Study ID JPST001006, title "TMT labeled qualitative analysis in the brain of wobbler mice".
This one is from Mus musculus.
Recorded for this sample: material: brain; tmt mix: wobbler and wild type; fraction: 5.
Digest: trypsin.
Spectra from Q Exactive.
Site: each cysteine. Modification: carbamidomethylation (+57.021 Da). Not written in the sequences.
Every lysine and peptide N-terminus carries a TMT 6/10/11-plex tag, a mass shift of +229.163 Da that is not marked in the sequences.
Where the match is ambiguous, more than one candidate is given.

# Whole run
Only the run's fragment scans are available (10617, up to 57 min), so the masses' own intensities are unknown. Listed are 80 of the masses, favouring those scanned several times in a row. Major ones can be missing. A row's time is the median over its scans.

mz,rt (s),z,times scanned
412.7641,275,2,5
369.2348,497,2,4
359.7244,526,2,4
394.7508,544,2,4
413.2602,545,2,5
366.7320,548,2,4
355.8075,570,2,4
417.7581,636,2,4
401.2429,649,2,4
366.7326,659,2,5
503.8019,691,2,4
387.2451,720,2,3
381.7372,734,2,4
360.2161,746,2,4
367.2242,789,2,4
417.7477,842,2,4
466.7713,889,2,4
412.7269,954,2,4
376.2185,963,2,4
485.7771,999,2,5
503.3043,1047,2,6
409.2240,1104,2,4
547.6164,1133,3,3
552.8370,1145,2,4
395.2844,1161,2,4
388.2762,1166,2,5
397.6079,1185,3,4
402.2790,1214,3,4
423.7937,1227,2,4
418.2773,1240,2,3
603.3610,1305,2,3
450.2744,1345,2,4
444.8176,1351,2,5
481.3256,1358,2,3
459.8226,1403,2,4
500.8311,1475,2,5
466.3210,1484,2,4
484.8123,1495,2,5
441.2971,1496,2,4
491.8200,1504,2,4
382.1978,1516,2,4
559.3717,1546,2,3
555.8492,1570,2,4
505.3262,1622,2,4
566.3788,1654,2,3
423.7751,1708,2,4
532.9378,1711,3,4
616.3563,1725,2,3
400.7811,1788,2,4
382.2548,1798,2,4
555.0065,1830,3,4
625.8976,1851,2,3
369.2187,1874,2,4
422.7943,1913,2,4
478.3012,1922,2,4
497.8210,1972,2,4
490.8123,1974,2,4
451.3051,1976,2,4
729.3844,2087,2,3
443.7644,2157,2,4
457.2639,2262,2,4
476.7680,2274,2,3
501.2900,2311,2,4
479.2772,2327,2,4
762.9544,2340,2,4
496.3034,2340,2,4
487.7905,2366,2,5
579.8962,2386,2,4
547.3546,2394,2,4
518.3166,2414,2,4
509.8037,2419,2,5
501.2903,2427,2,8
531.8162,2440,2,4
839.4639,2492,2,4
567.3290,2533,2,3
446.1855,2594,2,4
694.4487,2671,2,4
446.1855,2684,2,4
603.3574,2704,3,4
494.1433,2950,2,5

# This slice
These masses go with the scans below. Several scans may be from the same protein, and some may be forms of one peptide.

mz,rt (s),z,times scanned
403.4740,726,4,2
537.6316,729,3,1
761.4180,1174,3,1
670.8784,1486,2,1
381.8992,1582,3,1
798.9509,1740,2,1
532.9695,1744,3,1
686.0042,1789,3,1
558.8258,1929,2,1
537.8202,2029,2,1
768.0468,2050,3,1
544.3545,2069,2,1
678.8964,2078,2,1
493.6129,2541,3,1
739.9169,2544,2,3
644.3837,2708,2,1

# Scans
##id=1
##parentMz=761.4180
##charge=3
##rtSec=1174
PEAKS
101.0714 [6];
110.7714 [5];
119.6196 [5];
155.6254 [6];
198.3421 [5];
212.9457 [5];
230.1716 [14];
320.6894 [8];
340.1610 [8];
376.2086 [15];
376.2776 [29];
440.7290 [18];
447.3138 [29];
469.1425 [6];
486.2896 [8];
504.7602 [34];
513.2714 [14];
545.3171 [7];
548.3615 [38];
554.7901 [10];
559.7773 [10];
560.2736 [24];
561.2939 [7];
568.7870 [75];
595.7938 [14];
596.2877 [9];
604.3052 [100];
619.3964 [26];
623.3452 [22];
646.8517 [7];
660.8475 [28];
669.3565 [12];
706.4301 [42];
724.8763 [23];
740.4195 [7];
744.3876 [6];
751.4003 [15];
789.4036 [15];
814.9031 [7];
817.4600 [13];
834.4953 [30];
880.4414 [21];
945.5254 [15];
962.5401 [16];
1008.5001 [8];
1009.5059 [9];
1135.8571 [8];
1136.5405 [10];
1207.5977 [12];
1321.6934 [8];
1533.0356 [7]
Candidate sequences:
1. QQHQEQQALQQSATAK: probable, 90%
From: Early endosome antigen 1 (Eea1, Q8BL66)
Assigned peaks: b8(2+) 604.3052, b7(2+) 568.7870, y5 706.4301, y3 548.3615, b6(2+) 504.7602, y6 834.4953, y2 447.3138, y1 376.2776, b9(2+) 660.8475, y4 619.3964, b7-NH3(2+) 560.2736, b10(2+) 724.8763, b3 623.3452, b5 880.4414, b5(2+) 440.7290, y7 962.5401, b4 751.4003, y7-NH3 945.5254, b4(2+) 376.2086, intact tag 230.1716, b8-NH3(2+) 595.7938, y6-NH3 817.4600, b8 1207.5977, b7-H2O(2+) 559.7773, b6+i 1009.5059, b6 1008.5001, b2 486.2896, Imm-Q 101.0714

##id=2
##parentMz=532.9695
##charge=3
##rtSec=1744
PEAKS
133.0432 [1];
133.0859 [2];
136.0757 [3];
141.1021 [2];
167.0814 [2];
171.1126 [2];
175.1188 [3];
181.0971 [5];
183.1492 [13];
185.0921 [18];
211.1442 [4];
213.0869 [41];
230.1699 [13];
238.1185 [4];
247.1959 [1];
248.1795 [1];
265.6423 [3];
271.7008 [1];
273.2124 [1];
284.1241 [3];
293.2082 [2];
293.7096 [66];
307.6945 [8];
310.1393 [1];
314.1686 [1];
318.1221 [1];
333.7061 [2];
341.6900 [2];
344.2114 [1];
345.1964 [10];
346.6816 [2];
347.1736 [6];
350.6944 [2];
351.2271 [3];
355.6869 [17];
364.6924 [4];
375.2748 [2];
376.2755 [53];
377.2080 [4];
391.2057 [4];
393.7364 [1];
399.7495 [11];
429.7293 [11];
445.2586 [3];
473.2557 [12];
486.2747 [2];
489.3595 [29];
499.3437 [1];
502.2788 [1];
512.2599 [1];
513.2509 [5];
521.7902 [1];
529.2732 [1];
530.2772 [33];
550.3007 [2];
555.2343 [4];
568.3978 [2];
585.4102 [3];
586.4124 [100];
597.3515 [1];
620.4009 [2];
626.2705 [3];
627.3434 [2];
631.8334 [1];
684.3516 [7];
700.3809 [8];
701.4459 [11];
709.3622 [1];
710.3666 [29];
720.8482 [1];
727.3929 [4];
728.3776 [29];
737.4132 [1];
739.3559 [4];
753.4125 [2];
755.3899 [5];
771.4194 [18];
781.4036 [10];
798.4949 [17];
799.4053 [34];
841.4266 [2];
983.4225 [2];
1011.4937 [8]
Candidate sequences:
1. DQGPTAPDPLK: secure, 99%
From: Microtubule-associated protein 6 (Map6, Q7TSJ2)
Assigned peaks: y3 586.4124, y3(2+) 293.7096, y1 376.2755, internal PD 213.0869, b3 530.2772, y2 489.3595, b5 728.3776, b5-H2O 710.3666, internal PD-CO 185.0921, y5 798.4949, intact tag 230.1699, internal PL-CO 183.1492, b2 473.2557, y5(2+) 399.7495, y4 701.4459, b6-H2O 781.4036, b1 345.1964, a5 700.3809, b8 1011.4937, b3-NH3 513.2509, internal PL 211.1442, y4(2+) 351.2271, a2 445.2586, internal APD 284.1241, y3-H2O 568.3978, internal PDP 310.1393, a3 502.2788
Probably mixed in: RLDEDLAGYCR, charge 3, m/z 532.94; its peaks: y1 175.1188, y4 555.2343, y5 626.2705, y6 739.3559, y8 983.4225

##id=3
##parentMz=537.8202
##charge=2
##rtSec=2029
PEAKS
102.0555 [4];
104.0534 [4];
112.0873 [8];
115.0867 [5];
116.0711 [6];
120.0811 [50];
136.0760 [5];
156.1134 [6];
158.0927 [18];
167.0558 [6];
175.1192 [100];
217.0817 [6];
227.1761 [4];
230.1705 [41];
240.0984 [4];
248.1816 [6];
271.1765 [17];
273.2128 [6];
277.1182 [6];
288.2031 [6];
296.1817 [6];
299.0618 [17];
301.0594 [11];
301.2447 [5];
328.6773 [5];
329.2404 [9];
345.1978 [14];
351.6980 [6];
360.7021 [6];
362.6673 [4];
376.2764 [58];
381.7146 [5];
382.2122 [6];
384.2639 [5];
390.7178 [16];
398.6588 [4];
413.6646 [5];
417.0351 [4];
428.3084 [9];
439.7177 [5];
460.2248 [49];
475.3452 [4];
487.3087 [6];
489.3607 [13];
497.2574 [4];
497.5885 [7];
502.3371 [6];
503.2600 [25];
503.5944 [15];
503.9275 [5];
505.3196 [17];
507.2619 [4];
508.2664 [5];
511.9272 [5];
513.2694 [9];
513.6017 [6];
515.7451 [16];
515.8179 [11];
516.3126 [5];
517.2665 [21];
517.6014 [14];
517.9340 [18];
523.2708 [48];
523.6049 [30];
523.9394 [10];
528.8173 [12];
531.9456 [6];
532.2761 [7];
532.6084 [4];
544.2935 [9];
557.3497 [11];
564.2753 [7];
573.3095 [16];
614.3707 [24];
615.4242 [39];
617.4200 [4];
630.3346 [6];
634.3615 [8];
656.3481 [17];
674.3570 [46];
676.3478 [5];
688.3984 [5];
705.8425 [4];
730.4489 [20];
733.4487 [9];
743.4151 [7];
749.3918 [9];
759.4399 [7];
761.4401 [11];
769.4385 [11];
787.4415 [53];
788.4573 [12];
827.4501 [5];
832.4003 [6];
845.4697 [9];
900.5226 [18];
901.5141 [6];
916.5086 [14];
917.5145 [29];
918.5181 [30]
Candidate sequences:
1. DDITLLR: secure, 99%
From: Early endosome antigen 1 (Eea1, Q8BL66)
Assigned peaks: y1 175.1192, b5 787.4415, b2 460.2248, b4 674.3570, intact tag 230.1705, y5 615.4242, y6 730.4489, y1-NH3 158.0927, b6 900.5226, y2-NH3 271.1765, b4-H2O 656.3481, b3 573.3095, b1 345.1978, prec-H2O(2+) 528.8173, b5-H2O 769.4385, Imm-R-NH3 112.0873, y2 288.2031, y4 502.3371, y3-NH3 384.2639

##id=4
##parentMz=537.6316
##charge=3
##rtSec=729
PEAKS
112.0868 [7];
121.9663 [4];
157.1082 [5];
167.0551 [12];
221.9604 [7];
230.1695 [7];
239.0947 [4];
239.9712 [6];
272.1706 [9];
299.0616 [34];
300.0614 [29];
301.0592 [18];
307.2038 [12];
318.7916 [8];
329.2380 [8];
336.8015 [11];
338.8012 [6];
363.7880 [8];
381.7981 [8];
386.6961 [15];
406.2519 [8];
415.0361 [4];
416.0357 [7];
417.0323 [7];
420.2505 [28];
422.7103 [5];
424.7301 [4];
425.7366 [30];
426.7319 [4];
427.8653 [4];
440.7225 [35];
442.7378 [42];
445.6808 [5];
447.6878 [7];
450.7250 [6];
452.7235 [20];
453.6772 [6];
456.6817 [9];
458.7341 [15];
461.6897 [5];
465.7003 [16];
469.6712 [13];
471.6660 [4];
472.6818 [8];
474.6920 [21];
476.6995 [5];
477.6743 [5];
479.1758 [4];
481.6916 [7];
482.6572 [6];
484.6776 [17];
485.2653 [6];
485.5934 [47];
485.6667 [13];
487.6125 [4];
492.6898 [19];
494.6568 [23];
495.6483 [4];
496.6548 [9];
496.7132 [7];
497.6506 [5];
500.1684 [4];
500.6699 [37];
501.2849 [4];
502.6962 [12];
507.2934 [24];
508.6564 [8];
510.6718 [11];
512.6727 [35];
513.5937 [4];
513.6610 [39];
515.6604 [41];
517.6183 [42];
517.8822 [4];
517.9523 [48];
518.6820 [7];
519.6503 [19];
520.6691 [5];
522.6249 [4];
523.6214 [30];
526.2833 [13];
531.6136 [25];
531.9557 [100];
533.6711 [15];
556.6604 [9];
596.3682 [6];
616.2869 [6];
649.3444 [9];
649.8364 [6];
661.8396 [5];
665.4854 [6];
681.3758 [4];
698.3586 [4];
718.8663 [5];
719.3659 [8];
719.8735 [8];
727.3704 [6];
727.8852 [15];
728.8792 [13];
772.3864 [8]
Candidate sequences:
1. VQRPEPSCRPR: favoured, 75%
2. other: outside chance, 25%
From: Microtubule-associated protein 6 (Map6, Q7TSJ2), if the peptide is right
Assigned peaks: prec-NH3(3+) 531.9557, b5(2+) 420.2505, y6(2+) 386.6961, b3(2+) 307.2038, y2 272.1706, b1 329.2380, y6 772.3864, Imm-R-NH3 112.0868, intact tag 230.1695, b3-NH3 596.3682, b9-NH3(2+) 661.8396, y1-H2O 157.1082

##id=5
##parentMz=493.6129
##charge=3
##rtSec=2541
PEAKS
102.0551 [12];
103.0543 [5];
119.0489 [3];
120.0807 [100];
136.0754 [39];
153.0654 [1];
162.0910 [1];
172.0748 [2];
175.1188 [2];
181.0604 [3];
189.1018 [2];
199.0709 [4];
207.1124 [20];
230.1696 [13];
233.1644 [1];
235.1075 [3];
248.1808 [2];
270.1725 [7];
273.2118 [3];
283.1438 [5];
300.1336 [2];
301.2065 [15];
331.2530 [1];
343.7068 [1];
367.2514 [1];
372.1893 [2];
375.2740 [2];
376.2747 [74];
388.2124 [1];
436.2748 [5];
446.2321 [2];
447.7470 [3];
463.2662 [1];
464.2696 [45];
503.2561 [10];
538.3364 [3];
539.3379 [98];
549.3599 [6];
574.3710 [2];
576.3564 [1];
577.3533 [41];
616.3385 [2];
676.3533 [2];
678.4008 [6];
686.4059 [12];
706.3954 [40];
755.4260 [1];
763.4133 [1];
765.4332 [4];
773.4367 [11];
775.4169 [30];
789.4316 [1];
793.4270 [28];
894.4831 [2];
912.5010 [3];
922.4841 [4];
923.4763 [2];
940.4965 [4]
Candidate sequences:
1. AYLESFYK: secure, 99%
From: V-type proton ATPase subunit d 1 (Atp6v0d1, P51863)
Assigned peaks: Imm-F 120.0807, y2 539.3379, y1 376.2747, b2 464.2696, b3 577.3533, b4 706.3954, Imm-Y 136.0754, b5-H2O 775.4169, b5 793.4270, internal SF-CO 207.1124, b1 301.2065, intact tag 230.1696, y3 686.4059, Imm-E 102.0551, y4 773.4367, y2(2+) 270.1725, a3 549.3599, a4 678.4008, a2 436.2748, a5 765.4332, b6-H2O 922.4841, b6 940.4965, a1 273.2118, internal SF 235.1075, a6 912.5010, y4-H2O 755.4260, y3(2+) 343.7068

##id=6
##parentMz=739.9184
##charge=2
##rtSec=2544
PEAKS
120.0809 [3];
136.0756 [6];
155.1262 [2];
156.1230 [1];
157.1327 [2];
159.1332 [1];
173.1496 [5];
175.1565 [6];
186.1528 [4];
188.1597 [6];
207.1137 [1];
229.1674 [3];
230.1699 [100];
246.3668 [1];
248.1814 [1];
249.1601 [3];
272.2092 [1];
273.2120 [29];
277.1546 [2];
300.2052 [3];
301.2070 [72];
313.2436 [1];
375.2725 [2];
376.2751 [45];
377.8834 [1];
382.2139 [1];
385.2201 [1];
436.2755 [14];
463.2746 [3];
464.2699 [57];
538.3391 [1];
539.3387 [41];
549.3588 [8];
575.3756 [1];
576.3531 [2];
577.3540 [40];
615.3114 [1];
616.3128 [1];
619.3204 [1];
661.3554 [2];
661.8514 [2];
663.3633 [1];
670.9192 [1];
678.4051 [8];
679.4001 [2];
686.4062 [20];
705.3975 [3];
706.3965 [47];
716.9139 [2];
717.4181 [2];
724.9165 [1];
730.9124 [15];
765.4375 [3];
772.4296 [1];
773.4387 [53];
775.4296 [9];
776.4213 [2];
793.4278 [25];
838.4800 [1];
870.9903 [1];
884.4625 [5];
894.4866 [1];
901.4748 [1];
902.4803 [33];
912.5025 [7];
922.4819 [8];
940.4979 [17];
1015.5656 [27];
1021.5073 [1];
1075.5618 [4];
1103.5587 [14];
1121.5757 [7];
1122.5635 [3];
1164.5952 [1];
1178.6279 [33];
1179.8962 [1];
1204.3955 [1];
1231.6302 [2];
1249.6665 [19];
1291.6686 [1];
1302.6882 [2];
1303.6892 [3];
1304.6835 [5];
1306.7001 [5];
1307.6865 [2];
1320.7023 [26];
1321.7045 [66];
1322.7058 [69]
Same neutral mass as scan 5, at another charge and at about the same time. Recurring here: that scan's b3, b4, b5, b6, y1, y2, y3 and y4.
Candidate sequences:
1. AYLESFYK: secure, 99%
From: V-type proton ATPase subunit d 1 (Atp6v0d1, P51863)
Assigned peaks: intact tag 230.1699, b1 301.2070, b2 464.2699, y4 773.4387, b4 706.3965, y1 376.2751, y2 539.3387, b3 577.3540, y7 1178.6279, y5 902.4803, a1 273.2120, y6 1015.5656, b5 793.4278, y3 686.4062, b6 940.4979, prec-H2O(2+) 730.9124, b7 1103.5587, a2 436.2755, a3 549.3588, a4 678.4051, b6-H2O 922.4819, a6 912.5025, Imm-Y 136.0756, y5-H2O 884.4625, a7 1075.5618, a5 765.4375, internal YL-CO 249.1601, Imm-F 120.0809, internal YL 277.1546

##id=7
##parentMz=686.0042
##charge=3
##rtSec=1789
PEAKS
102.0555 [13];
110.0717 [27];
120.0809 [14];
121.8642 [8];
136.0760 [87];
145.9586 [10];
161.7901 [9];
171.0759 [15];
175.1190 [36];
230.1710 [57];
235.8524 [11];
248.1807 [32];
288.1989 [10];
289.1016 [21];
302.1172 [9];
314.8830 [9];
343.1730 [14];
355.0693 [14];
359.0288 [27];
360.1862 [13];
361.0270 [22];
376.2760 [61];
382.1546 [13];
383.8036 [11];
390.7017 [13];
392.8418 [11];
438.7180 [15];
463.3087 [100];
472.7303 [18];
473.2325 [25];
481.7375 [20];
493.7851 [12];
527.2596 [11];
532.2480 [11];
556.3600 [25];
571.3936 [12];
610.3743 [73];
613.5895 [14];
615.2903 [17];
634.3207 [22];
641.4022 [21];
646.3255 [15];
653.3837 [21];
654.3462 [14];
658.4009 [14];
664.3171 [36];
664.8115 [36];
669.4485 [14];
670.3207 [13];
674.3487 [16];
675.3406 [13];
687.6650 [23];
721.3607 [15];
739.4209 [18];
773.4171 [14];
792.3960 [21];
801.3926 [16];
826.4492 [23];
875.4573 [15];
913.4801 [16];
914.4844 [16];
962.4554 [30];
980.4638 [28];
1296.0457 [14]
Candidate sequences:
1. ETSSSATSYSSEFSK: secure, 99%
From: Exocyst complex component 7 (Exoc7, O35250)
Assigned peaks: y2 463.3087, Imm-Y 136.0760, y3 610.3743, y1 376.2760, intact tag 230.1710, b8-H2O 962.4554, b8 980.4638, y5 826.4492, b4 634.3207, b6 792.3960, y4 739.4209, y6+i 914.4844, y6 913.4801, b5 721.3607, Imm-F 120.0809, Imm-E 102.0555

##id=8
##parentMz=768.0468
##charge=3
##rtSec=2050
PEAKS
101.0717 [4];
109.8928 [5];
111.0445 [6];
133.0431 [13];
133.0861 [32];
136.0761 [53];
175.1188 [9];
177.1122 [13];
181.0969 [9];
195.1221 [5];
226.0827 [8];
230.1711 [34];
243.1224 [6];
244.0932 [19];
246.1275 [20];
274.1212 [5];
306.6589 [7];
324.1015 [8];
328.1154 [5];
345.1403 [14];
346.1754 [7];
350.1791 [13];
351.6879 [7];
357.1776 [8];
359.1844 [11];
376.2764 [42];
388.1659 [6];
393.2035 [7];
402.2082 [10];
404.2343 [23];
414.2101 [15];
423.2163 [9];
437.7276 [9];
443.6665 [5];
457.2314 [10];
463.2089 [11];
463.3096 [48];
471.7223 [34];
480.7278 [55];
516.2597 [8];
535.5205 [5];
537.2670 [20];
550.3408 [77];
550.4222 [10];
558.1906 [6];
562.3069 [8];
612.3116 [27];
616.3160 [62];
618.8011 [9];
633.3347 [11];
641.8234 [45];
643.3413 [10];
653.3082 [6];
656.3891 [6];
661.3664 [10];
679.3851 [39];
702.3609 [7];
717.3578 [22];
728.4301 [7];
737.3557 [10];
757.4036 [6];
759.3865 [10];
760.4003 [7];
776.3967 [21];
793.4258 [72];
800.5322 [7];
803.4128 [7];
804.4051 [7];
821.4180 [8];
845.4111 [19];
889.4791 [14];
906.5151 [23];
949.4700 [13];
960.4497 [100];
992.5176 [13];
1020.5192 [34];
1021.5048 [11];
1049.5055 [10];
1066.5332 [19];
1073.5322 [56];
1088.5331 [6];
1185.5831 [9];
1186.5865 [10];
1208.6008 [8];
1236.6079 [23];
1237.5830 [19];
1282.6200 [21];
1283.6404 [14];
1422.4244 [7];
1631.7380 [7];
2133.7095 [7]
Candidate sequences:
1. SSPDTQDLYCLNESSK: secure, 99%
From: BDNF/NT-3 growth factors receptor (Ntrk2, P15209)
Assigned peaks: b7 960.4497, y3 550.3408, y5 793.4258, b4 616.3160, b8 1073.5322, Imm-Y 136.0761, y2 463.3096, y1 376.2764, y4 679.3851, intact tag 230.1711, b9 1236.6079, y6 906.5151, b2 404.2343, b5 717.3578, y5-NH3 776.3967, internal CL-CO 246.1275, y7 1066.5332, internal QD 244.0932, b6 845.4111, internal DTQ 345.1403, y6-NH3 889.4791, Imm-C(cam) 133.0431, y7-NH3 1049.5055, y4-H2O 661.3664, internal QDL 357.1776, internal YC 324.1015, a9 1208.6008, internal CLN 388.1659, internal CL 274.1212, Imm-Q 101.0717
Probably mixed in: STGSASTAGAPPSELFPGPGER, charge 3, m/z 768.05; its peaks: y1 175.1188, b4 562.3069, y6 612.3116, b7 821.4180, b10 1020.5192, y10 1088.5331

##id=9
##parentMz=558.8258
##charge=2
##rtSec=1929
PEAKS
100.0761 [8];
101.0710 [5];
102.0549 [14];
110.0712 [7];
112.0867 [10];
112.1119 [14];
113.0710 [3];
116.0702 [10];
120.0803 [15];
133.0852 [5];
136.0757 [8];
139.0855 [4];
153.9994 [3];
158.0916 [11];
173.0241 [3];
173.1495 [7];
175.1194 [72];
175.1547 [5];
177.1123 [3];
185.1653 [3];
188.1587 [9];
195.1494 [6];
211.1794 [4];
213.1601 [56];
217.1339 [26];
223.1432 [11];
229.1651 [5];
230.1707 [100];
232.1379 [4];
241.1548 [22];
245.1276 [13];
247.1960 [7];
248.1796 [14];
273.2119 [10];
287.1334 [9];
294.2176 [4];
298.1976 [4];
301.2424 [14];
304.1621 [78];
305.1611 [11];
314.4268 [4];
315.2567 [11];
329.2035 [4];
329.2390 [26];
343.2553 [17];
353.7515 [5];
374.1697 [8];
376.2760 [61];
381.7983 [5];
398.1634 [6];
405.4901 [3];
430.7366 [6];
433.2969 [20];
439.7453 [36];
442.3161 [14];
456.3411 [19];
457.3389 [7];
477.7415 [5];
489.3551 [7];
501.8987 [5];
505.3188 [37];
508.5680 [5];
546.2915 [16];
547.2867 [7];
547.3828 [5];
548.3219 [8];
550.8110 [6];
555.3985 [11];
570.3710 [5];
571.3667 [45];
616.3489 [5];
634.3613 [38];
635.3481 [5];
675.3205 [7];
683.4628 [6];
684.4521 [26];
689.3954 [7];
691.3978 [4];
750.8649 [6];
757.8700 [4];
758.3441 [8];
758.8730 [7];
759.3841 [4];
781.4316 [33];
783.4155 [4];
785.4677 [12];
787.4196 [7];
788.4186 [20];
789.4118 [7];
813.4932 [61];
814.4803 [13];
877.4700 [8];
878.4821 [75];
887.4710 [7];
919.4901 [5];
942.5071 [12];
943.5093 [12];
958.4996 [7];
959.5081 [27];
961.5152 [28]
Candidate sequences:
1. VLELEER: probable, 95%
From: Janus kinase and microtubule interacting protein 1 (Jakmip1, D3Z4U5)
Assigned peaks: intact tag 230.1707, y2 304.1621, y1 175.1194, b5 813.4932, b3 571.3667, b1 329.2390, b4 684.4521, y6 788.4186, y4 546.2915, a1 301.2424, Imm-E 102.0549, y1-NH3 158.0916, Imm-R-NH3 112.0867, y2-NH3 287.1334

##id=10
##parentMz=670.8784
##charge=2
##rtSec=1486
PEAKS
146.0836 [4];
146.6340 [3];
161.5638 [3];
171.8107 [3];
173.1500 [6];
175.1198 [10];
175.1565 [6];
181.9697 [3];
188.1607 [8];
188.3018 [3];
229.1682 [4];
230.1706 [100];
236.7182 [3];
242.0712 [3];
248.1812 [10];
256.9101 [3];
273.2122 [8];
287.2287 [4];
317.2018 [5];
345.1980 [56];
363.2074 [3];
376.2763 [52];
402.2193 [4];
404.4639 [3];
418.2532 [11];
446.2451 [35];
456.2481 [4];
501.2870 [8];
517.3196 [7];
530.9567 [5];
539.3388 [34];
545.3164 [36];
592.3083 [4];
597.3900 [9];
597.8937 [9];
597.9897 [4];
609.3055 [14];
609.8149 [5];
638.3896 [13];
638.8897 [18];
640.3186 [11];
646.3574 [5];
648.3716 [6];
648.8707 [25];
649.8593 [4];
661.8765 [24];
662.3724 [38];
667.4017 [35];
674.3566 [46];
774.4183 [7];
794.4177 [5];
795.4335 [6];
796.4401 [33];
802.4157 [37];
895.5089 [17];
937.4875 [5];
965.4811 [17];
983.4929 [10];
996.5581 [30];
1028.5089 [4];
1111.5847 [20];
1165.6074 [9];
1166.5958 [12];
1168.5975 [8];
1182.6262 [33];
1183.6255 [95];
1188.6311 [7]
Candidate sequences:
1. DTVEQYK: secure, 99%
From: Unconventional myosin-Id (Myo1d, Q5SYD0)
Assigned peaks: intact tag 230.1706, b1 345.1980, y1 376.2763, b4 674.3566, prec-H2O(2+)+i 662.3724, b5 802.4157, b3 545.3164, y3 667.4017, b2 446.2451, y2 539.3388, y4 796.4401, y6 996.5581, prec-H2O(2+) 661.8765, y5 895.5089, b6 965.4811, a2 418.2532, a5 774.4183, a3 517.3196, a6 937.4875, a1 317.2018, a4 646.3574

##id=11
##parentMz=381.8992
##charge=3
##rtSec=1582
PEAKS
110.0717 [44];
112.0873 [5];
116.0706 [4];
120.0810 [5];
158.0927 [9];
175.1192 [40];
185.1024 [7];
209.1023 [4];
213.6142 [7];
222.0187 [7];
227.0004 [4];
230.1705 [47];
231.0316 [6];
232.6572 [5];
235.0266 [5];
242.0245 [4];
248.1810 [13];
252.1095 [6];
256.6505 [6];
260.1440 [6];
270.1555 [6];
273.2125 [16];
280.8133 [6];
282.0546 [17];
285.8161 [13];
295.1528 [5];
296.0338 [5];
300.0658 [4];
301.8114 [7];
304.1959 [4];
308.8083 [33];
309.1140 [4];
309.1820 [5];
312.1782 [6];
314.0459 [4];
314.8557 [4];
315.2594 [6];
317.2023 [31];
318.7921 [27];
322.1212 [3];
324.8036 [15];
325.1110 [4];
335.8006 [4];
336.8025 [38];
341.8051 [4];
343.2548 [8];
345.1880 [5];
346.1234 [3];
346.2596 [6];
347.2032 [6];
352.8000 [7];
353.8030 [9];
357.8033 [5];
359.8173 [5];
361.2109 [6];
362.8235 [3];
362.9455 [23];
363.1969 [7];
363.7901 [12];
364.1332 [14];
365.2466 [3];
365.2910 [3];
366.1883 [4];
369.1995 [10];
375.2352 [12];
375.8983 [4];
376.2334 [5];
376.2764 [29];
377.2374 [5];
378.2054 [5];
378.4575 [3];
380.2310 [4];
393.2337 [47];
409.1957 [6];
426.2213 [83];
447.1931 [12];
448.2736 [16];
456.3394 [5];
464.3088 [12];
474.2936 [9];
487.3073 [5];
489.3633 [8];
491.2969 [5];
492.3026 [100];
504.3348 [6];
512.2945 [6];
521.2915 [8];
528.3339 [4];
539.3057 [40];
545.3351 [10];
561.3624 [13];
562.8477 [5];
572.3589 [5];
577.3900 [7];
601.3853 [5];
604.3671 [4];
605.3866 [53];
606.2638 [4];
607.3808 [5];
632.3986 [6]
Candidate sequences:
1. YVILGGHR: secure, 99%
From: Glutamate carboxypeptidase 2 (Folh1, O35409) (or a close relative)
Assigned peaks: b2 492.3026, y4 426.2213, b3 605.3866, intact tag 230.1705, b1 393.2337, Imm-H 110.0717, y5 539.3057, y1 175.1192, a2 464.3088, y3 369.1995, b2-H2O 474.2936, y1-NH3 158.0927, y4(2+) 213.6142, a3 577.3900, y3(2+) 185.1024, y2 312.1782, y4-NH3 409.1957, y5(2+) 270.1555, internal GGH 252.1095, y2-NH3 295.1528, Imm-R-NH3 112.0873, y7(2+) 376.2334, prec-H2O(3+) 375.8983

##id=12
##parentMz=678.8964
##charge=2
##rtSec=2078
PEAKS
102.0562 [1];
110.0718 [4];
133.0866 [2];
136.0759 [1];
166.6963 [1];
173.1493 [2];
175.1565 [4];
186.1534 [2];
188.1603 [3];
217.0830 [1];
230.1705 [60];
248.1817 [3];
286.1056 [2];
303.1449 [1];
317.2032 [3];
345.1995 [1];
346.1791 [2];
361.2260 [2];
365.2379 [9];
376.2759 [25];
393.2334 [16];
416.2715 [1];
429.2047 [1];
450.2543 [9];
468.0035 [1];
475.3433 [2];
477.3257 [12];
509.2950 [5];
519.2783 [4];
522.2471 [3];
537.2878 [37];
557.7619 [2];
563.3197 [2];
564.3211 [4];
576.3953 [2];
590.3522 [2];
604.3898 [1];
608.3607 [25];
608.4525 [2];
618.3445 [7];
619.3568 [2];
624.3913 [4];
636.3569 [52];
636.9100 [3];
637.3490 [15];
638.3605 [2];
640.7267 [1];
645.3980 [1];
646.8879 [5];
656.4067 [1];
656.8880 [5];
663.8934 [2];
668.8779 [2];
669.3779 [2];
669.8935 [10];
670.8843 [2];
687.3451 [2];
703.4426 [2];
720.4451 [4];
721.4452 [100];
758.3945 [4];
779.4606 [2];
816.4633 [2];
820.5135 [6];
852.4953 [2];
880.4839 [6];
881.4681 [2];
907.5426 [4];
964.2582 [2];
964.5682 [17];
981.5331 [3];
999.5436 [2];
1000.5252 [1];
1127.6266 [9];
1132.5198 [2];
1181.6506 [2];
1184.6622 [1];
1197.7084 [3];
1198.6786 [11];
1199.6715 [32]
Candidate sequences:
1. YGSVPFTK: secure, 99%
From: Exocyst complex component 7 (Exoc7, O35250)
Assigned peaks: y4 721.4452, intact tag 230.1705, b4 636.3569, b3 537.2878, a4 608.3607, y1 376.2759, y7 964.5682, b1 393.2334, y2 477.3257, prec-H2O(2+) 669.8935, b2 450.2543, a1 365.2379, b4-H2O 618.3445, y5 820.5135, b6 880.4839, a3 509.2950, y3 624.3913, y6 907.5426, b3-H2O 519.2783, b7 981.5331, y4(2+) 361.2260, internal PFT 346.1791, Imm-Y 136.0759

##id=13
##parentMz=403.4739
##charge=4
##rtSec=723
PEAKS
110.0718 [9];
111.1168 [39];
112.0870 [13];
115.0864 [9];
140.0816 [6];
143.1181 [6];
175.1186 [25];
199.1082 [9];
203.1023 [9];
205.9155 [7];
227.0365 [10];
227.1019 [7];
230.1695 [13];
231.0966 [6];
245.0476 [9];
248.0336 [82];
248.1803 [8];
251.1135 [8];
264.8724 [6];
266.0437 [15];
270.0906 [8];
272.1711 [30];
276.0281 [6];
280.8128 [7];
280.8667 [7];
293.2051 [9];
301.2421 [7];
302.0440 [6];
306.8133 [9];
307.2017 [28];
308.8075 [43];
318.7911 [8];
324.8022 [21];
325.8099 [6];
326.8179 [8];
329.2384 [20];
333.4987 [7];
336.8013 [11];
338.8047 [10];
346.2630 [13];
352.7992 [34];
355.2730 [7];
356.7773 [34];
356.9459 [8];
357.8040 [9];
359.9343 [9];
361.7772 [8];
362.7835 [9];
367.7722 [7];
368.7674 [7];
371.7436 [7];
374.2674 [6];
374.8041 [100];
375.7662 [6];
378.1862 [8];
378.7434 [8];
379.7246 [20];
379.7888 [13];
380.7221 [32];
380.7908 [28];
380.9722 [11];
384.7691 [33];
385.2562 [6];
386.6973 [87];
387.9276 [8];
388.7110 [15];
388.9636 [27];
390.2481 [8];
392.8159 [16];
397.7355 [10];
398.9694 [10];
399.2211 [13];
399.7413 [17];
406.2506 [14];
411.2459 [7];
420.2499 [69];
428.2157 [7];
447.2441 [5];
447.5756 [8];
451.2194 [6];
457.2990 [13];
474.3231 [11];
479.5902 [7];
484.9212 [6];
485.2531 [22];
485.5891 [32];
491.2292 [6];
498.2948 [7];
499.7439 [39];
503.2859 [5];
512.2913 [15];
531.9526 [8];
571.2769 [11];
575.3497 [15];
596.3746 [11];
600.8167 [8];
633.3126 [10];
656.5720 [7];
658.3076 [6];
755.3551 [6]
Candidate sequences:
1. VQRPEPSCRPR: secure, 99%
From: Microtubule-associated protein 6 (Map6, Q7TSJ2)
Assigned peaks: y6(2+) 386.6973, b5(2+) 420.2499, y8(2+) 499.7439, y2 272.1711, b3(2+) 307.2017, y1 175.1186, b1 329.2384, b7(2+) 512.2913, intact tag 230.1695, Imm-R-NH3 112.0870, prec-NH3(4+) 399.2211, b2 457.2990, b3-NH3 596.3746, y4-NH3 571.2769, prec-H2O(4+) 398.9694, y10-NH3(2+) 633.3126, b9(3+)+i 447.5756, y6-NH3(2+) 378.1862, b10(3+) 479.5902, a1 301.2421, y3-NH3 411.2459, y10(3+) 428.2157, y8(3+) 333.4987, y5-NH3 658.3076, y8-NH3(2+) 491.2292, y7(2+) 451.2194, y6-NH3 755.3551, b9(3+) 447.2441, b7-H2O(2+) 503.2859

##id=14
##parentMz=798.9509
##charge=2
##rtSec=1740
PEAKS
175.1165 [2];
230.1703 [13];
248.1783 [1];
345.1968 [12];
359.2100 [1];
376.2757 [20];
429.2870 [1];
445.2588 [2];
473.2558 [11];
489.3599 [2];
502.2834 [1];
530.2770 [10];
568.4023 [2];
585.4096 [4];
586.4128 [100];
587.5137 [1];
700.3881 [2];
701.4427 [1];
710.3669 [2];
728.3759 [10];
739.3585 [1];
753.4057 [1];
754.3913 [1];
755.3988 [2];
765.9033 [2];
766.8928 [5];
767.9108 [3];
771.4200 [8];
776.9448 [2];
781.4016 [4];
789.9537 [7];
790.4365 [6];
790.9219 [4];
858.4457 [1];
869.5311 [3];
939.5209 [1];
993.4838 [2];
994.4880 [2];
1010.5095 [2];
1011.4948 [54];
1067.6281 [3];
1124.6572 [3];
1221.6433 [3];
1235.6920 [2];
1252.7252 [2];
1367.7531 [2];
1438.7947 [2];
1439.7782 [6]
The same neutral mass as scan 2, in a different charge state and at about the same time. The peaks in common include scan 2's b2, b3, b5, b8, y1, y2, y3 and y4.
Candidate sequences:
1. DQGPTAPDPLK: secure, 99%
From: Microtubule-associated protein 6 (Map6, Q7TSJ2)
Assigned peaks: y3 586.4128, b8 1011.4948, y1 376.2757, intact tag 230.1703, b1 345.1968, b2 473.2558, b5 728.3759, b3 530.2770, prec-H2O(2+) 789.9537, prec-NH3(2+) 790.4365, b6-H2O 781.4016, y9 1124.6572, y8 1067.6281, b10 1221.6433, y6 869.5311, y3-H2O 568.4023, y10-NH3 1235.6920, a2 445.2588, a5 700.3881, b5-H2O 710.3669, b8-H2O 993.4838, y2 489.3599, a3 502.2834, y4 701.4427

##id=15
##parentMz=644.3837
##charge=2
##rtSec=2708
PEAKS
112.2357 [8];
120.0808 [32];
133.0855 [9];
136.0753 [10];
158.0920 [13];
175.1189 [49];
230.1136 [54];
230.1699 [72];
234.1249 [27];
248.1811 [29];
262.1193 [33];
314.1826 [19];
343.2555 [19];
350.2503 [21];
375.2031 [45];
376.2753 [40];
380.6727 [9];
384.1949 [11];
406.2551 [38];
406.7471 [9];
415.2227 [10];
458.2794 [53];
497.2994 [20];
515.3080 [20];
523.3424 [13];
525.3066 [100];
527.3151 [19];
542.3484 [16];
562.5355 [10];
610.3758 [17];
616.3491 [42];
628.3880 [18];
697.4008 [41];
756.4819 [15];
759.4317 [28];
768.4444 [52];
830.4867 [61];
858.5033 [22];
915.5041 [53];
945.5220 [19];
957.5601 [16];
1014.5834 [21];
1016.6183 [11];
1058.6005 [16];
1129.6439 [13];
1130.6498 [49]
Candidate sequences:
1. LDGLMVVGVR: secure, 99%
From: Disco-interacting protein 2 homolog A (Dip2a, Q8BWT5)
Assigned peaks: intact tag 230.1699, y8 830.4867, b2 458.2794, y1 175.1189, b5 759.4317, b6 858.5033, b8 1014.5834, b3 515.3080, b3-H2O 497.2994, y3-NH3 314.1826, b1 343.2555, y9 945.5220, b4 628.3880, b4-H2O 610.3758, b7 957.5601, y1-NH3 158.0920

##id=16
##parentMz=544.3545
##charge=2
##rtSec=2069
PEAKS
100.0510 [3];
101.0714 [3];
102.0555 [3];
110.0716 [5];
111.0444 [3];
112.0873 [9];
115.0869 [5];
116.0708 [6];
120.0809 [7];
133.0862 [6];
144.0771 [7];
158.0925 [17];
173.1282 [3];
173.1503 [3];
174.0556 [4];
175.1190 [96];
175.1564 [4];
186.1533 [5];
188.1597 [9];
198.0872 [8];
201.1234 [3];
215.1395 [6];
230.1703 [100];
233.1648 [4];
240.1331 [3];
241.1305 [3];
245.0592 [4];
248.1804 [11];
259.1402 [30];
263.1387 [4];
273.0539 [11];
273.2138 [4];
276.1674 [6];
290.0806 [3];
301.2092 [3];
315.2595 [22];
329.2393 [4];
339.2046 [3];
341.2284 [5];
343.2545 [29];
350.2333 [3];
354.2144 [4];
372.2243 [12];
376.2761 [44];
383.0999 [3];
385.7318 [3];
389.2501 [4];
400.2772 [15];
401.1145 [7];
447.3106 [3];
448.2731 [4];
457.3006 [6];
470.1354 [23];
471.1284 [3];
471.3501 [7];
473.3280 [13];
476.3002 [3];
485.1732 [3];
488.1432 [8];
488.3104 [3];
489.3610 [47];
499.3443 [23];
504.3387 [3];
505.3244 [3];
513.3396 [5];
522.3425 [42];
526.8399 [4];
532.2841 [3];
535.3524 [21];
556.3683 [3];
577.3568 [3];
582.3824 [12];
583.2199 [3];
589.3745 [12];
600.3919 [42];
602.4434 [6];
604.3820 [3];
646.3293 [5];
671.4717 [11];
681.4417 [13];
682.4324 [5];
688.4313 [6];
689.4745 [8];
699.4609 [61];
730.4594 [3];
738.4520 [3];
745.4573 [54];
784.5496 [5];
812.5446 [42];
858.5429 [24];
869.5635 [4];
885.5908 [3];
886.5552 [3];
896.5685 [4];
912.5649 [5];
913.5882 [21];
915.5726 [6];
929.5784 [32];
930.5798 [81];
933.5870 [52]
Candidate sequences:
1. LGVTVLTR: secure, 99%
From: Carbonyl reductase [NADPH] 3 (Cbr3, Q8K354)
Assigned peaks: intact tag 230.1703, y1 175.1190, b5 699.4609, y7 745.4573, b4 600.3919, b6 812.5446, y2-NH3 259.1402, b1 343.2545, b3 499.3443, a1 315.2595, b7 913.5882, prec-H2O(2+) 535.3524, y1-NH3 158.0925, b2 400.2772, y3-NH3 372.2243, b4-H2O 582.3824, Imm-R-NH3 112.0873, a3 471.3501, y2 276.1674, internal LT 215.1395, y6 688.4313, a6 784.5496, y3 389.2501, internal VT-CO 173.1282, internal VT 201.1234

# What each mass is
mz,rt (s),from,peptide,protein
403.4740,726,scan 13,VQRPEPSCRPR,Map6
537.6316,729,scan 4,VQRPEPSCRPR (uncertain),"Map6, if the peptide is right"
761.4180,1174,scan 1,QQHQEQQALQQSATAK,Eea1
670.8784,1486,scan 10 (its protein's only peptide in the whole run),DTVEQYK,Myo1d (rests on one peptide)
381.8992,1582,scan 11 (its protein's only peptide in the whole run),YVILGGHR,Folh1 (or a close relative) (rests on one peptide)
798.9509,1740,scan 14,DQGPTAPDPLK,Map6
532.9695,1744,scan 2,DQGPTAPDPLK,Map6
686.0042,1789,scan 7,ETSSSATSYSSEFSK,Exoc7
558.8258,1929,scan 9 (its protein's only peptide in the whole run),VLELEER,Jakmip1 (rests on one peptide)
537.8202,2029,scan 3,DDITLLR,Eea1
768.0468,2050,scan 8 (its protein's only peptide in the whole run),SSPDTQDLYCLNESSK,Ntrk2 (rests on one peptide)
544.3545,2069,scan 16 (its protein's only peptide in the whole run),LGVTVLTR,Cbr3 (rests on one peptide)
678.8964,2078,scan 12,YGSVPFTK,Exoc7
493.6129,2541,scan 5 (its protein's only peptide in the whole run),AYLESFYK,Atp6v0d1 (rests on one peptide)
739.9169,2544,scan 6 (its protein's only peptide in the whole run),AYLESFYK,Atp6v0d1 (rests on one peptide)
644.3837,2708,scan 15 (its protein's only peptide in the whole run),LDGLMVVGVR,Dip2a (rests on one peptide)

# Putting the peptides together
- Scans 1 and 3: 2 peptides of Early endosome antigen 1 (Eea1, Q8BL66). These scans cover residues 83-89 and 488-503 of its 1411 residues.
- Scans 2, 13 and 14: 2 peptides of Microtubule-associated protein 6 (Map6, Q7TSJ2). These scans cover residues 128-138 and 863-873 of its 906 residues. Scan 4 may belong here too.
- Scans 7 and 12: 2 peptides of Exocyst complex component 7 (Exoc7, O35250). These scans cover residues 490-504 and 665-672 of its 697 residues.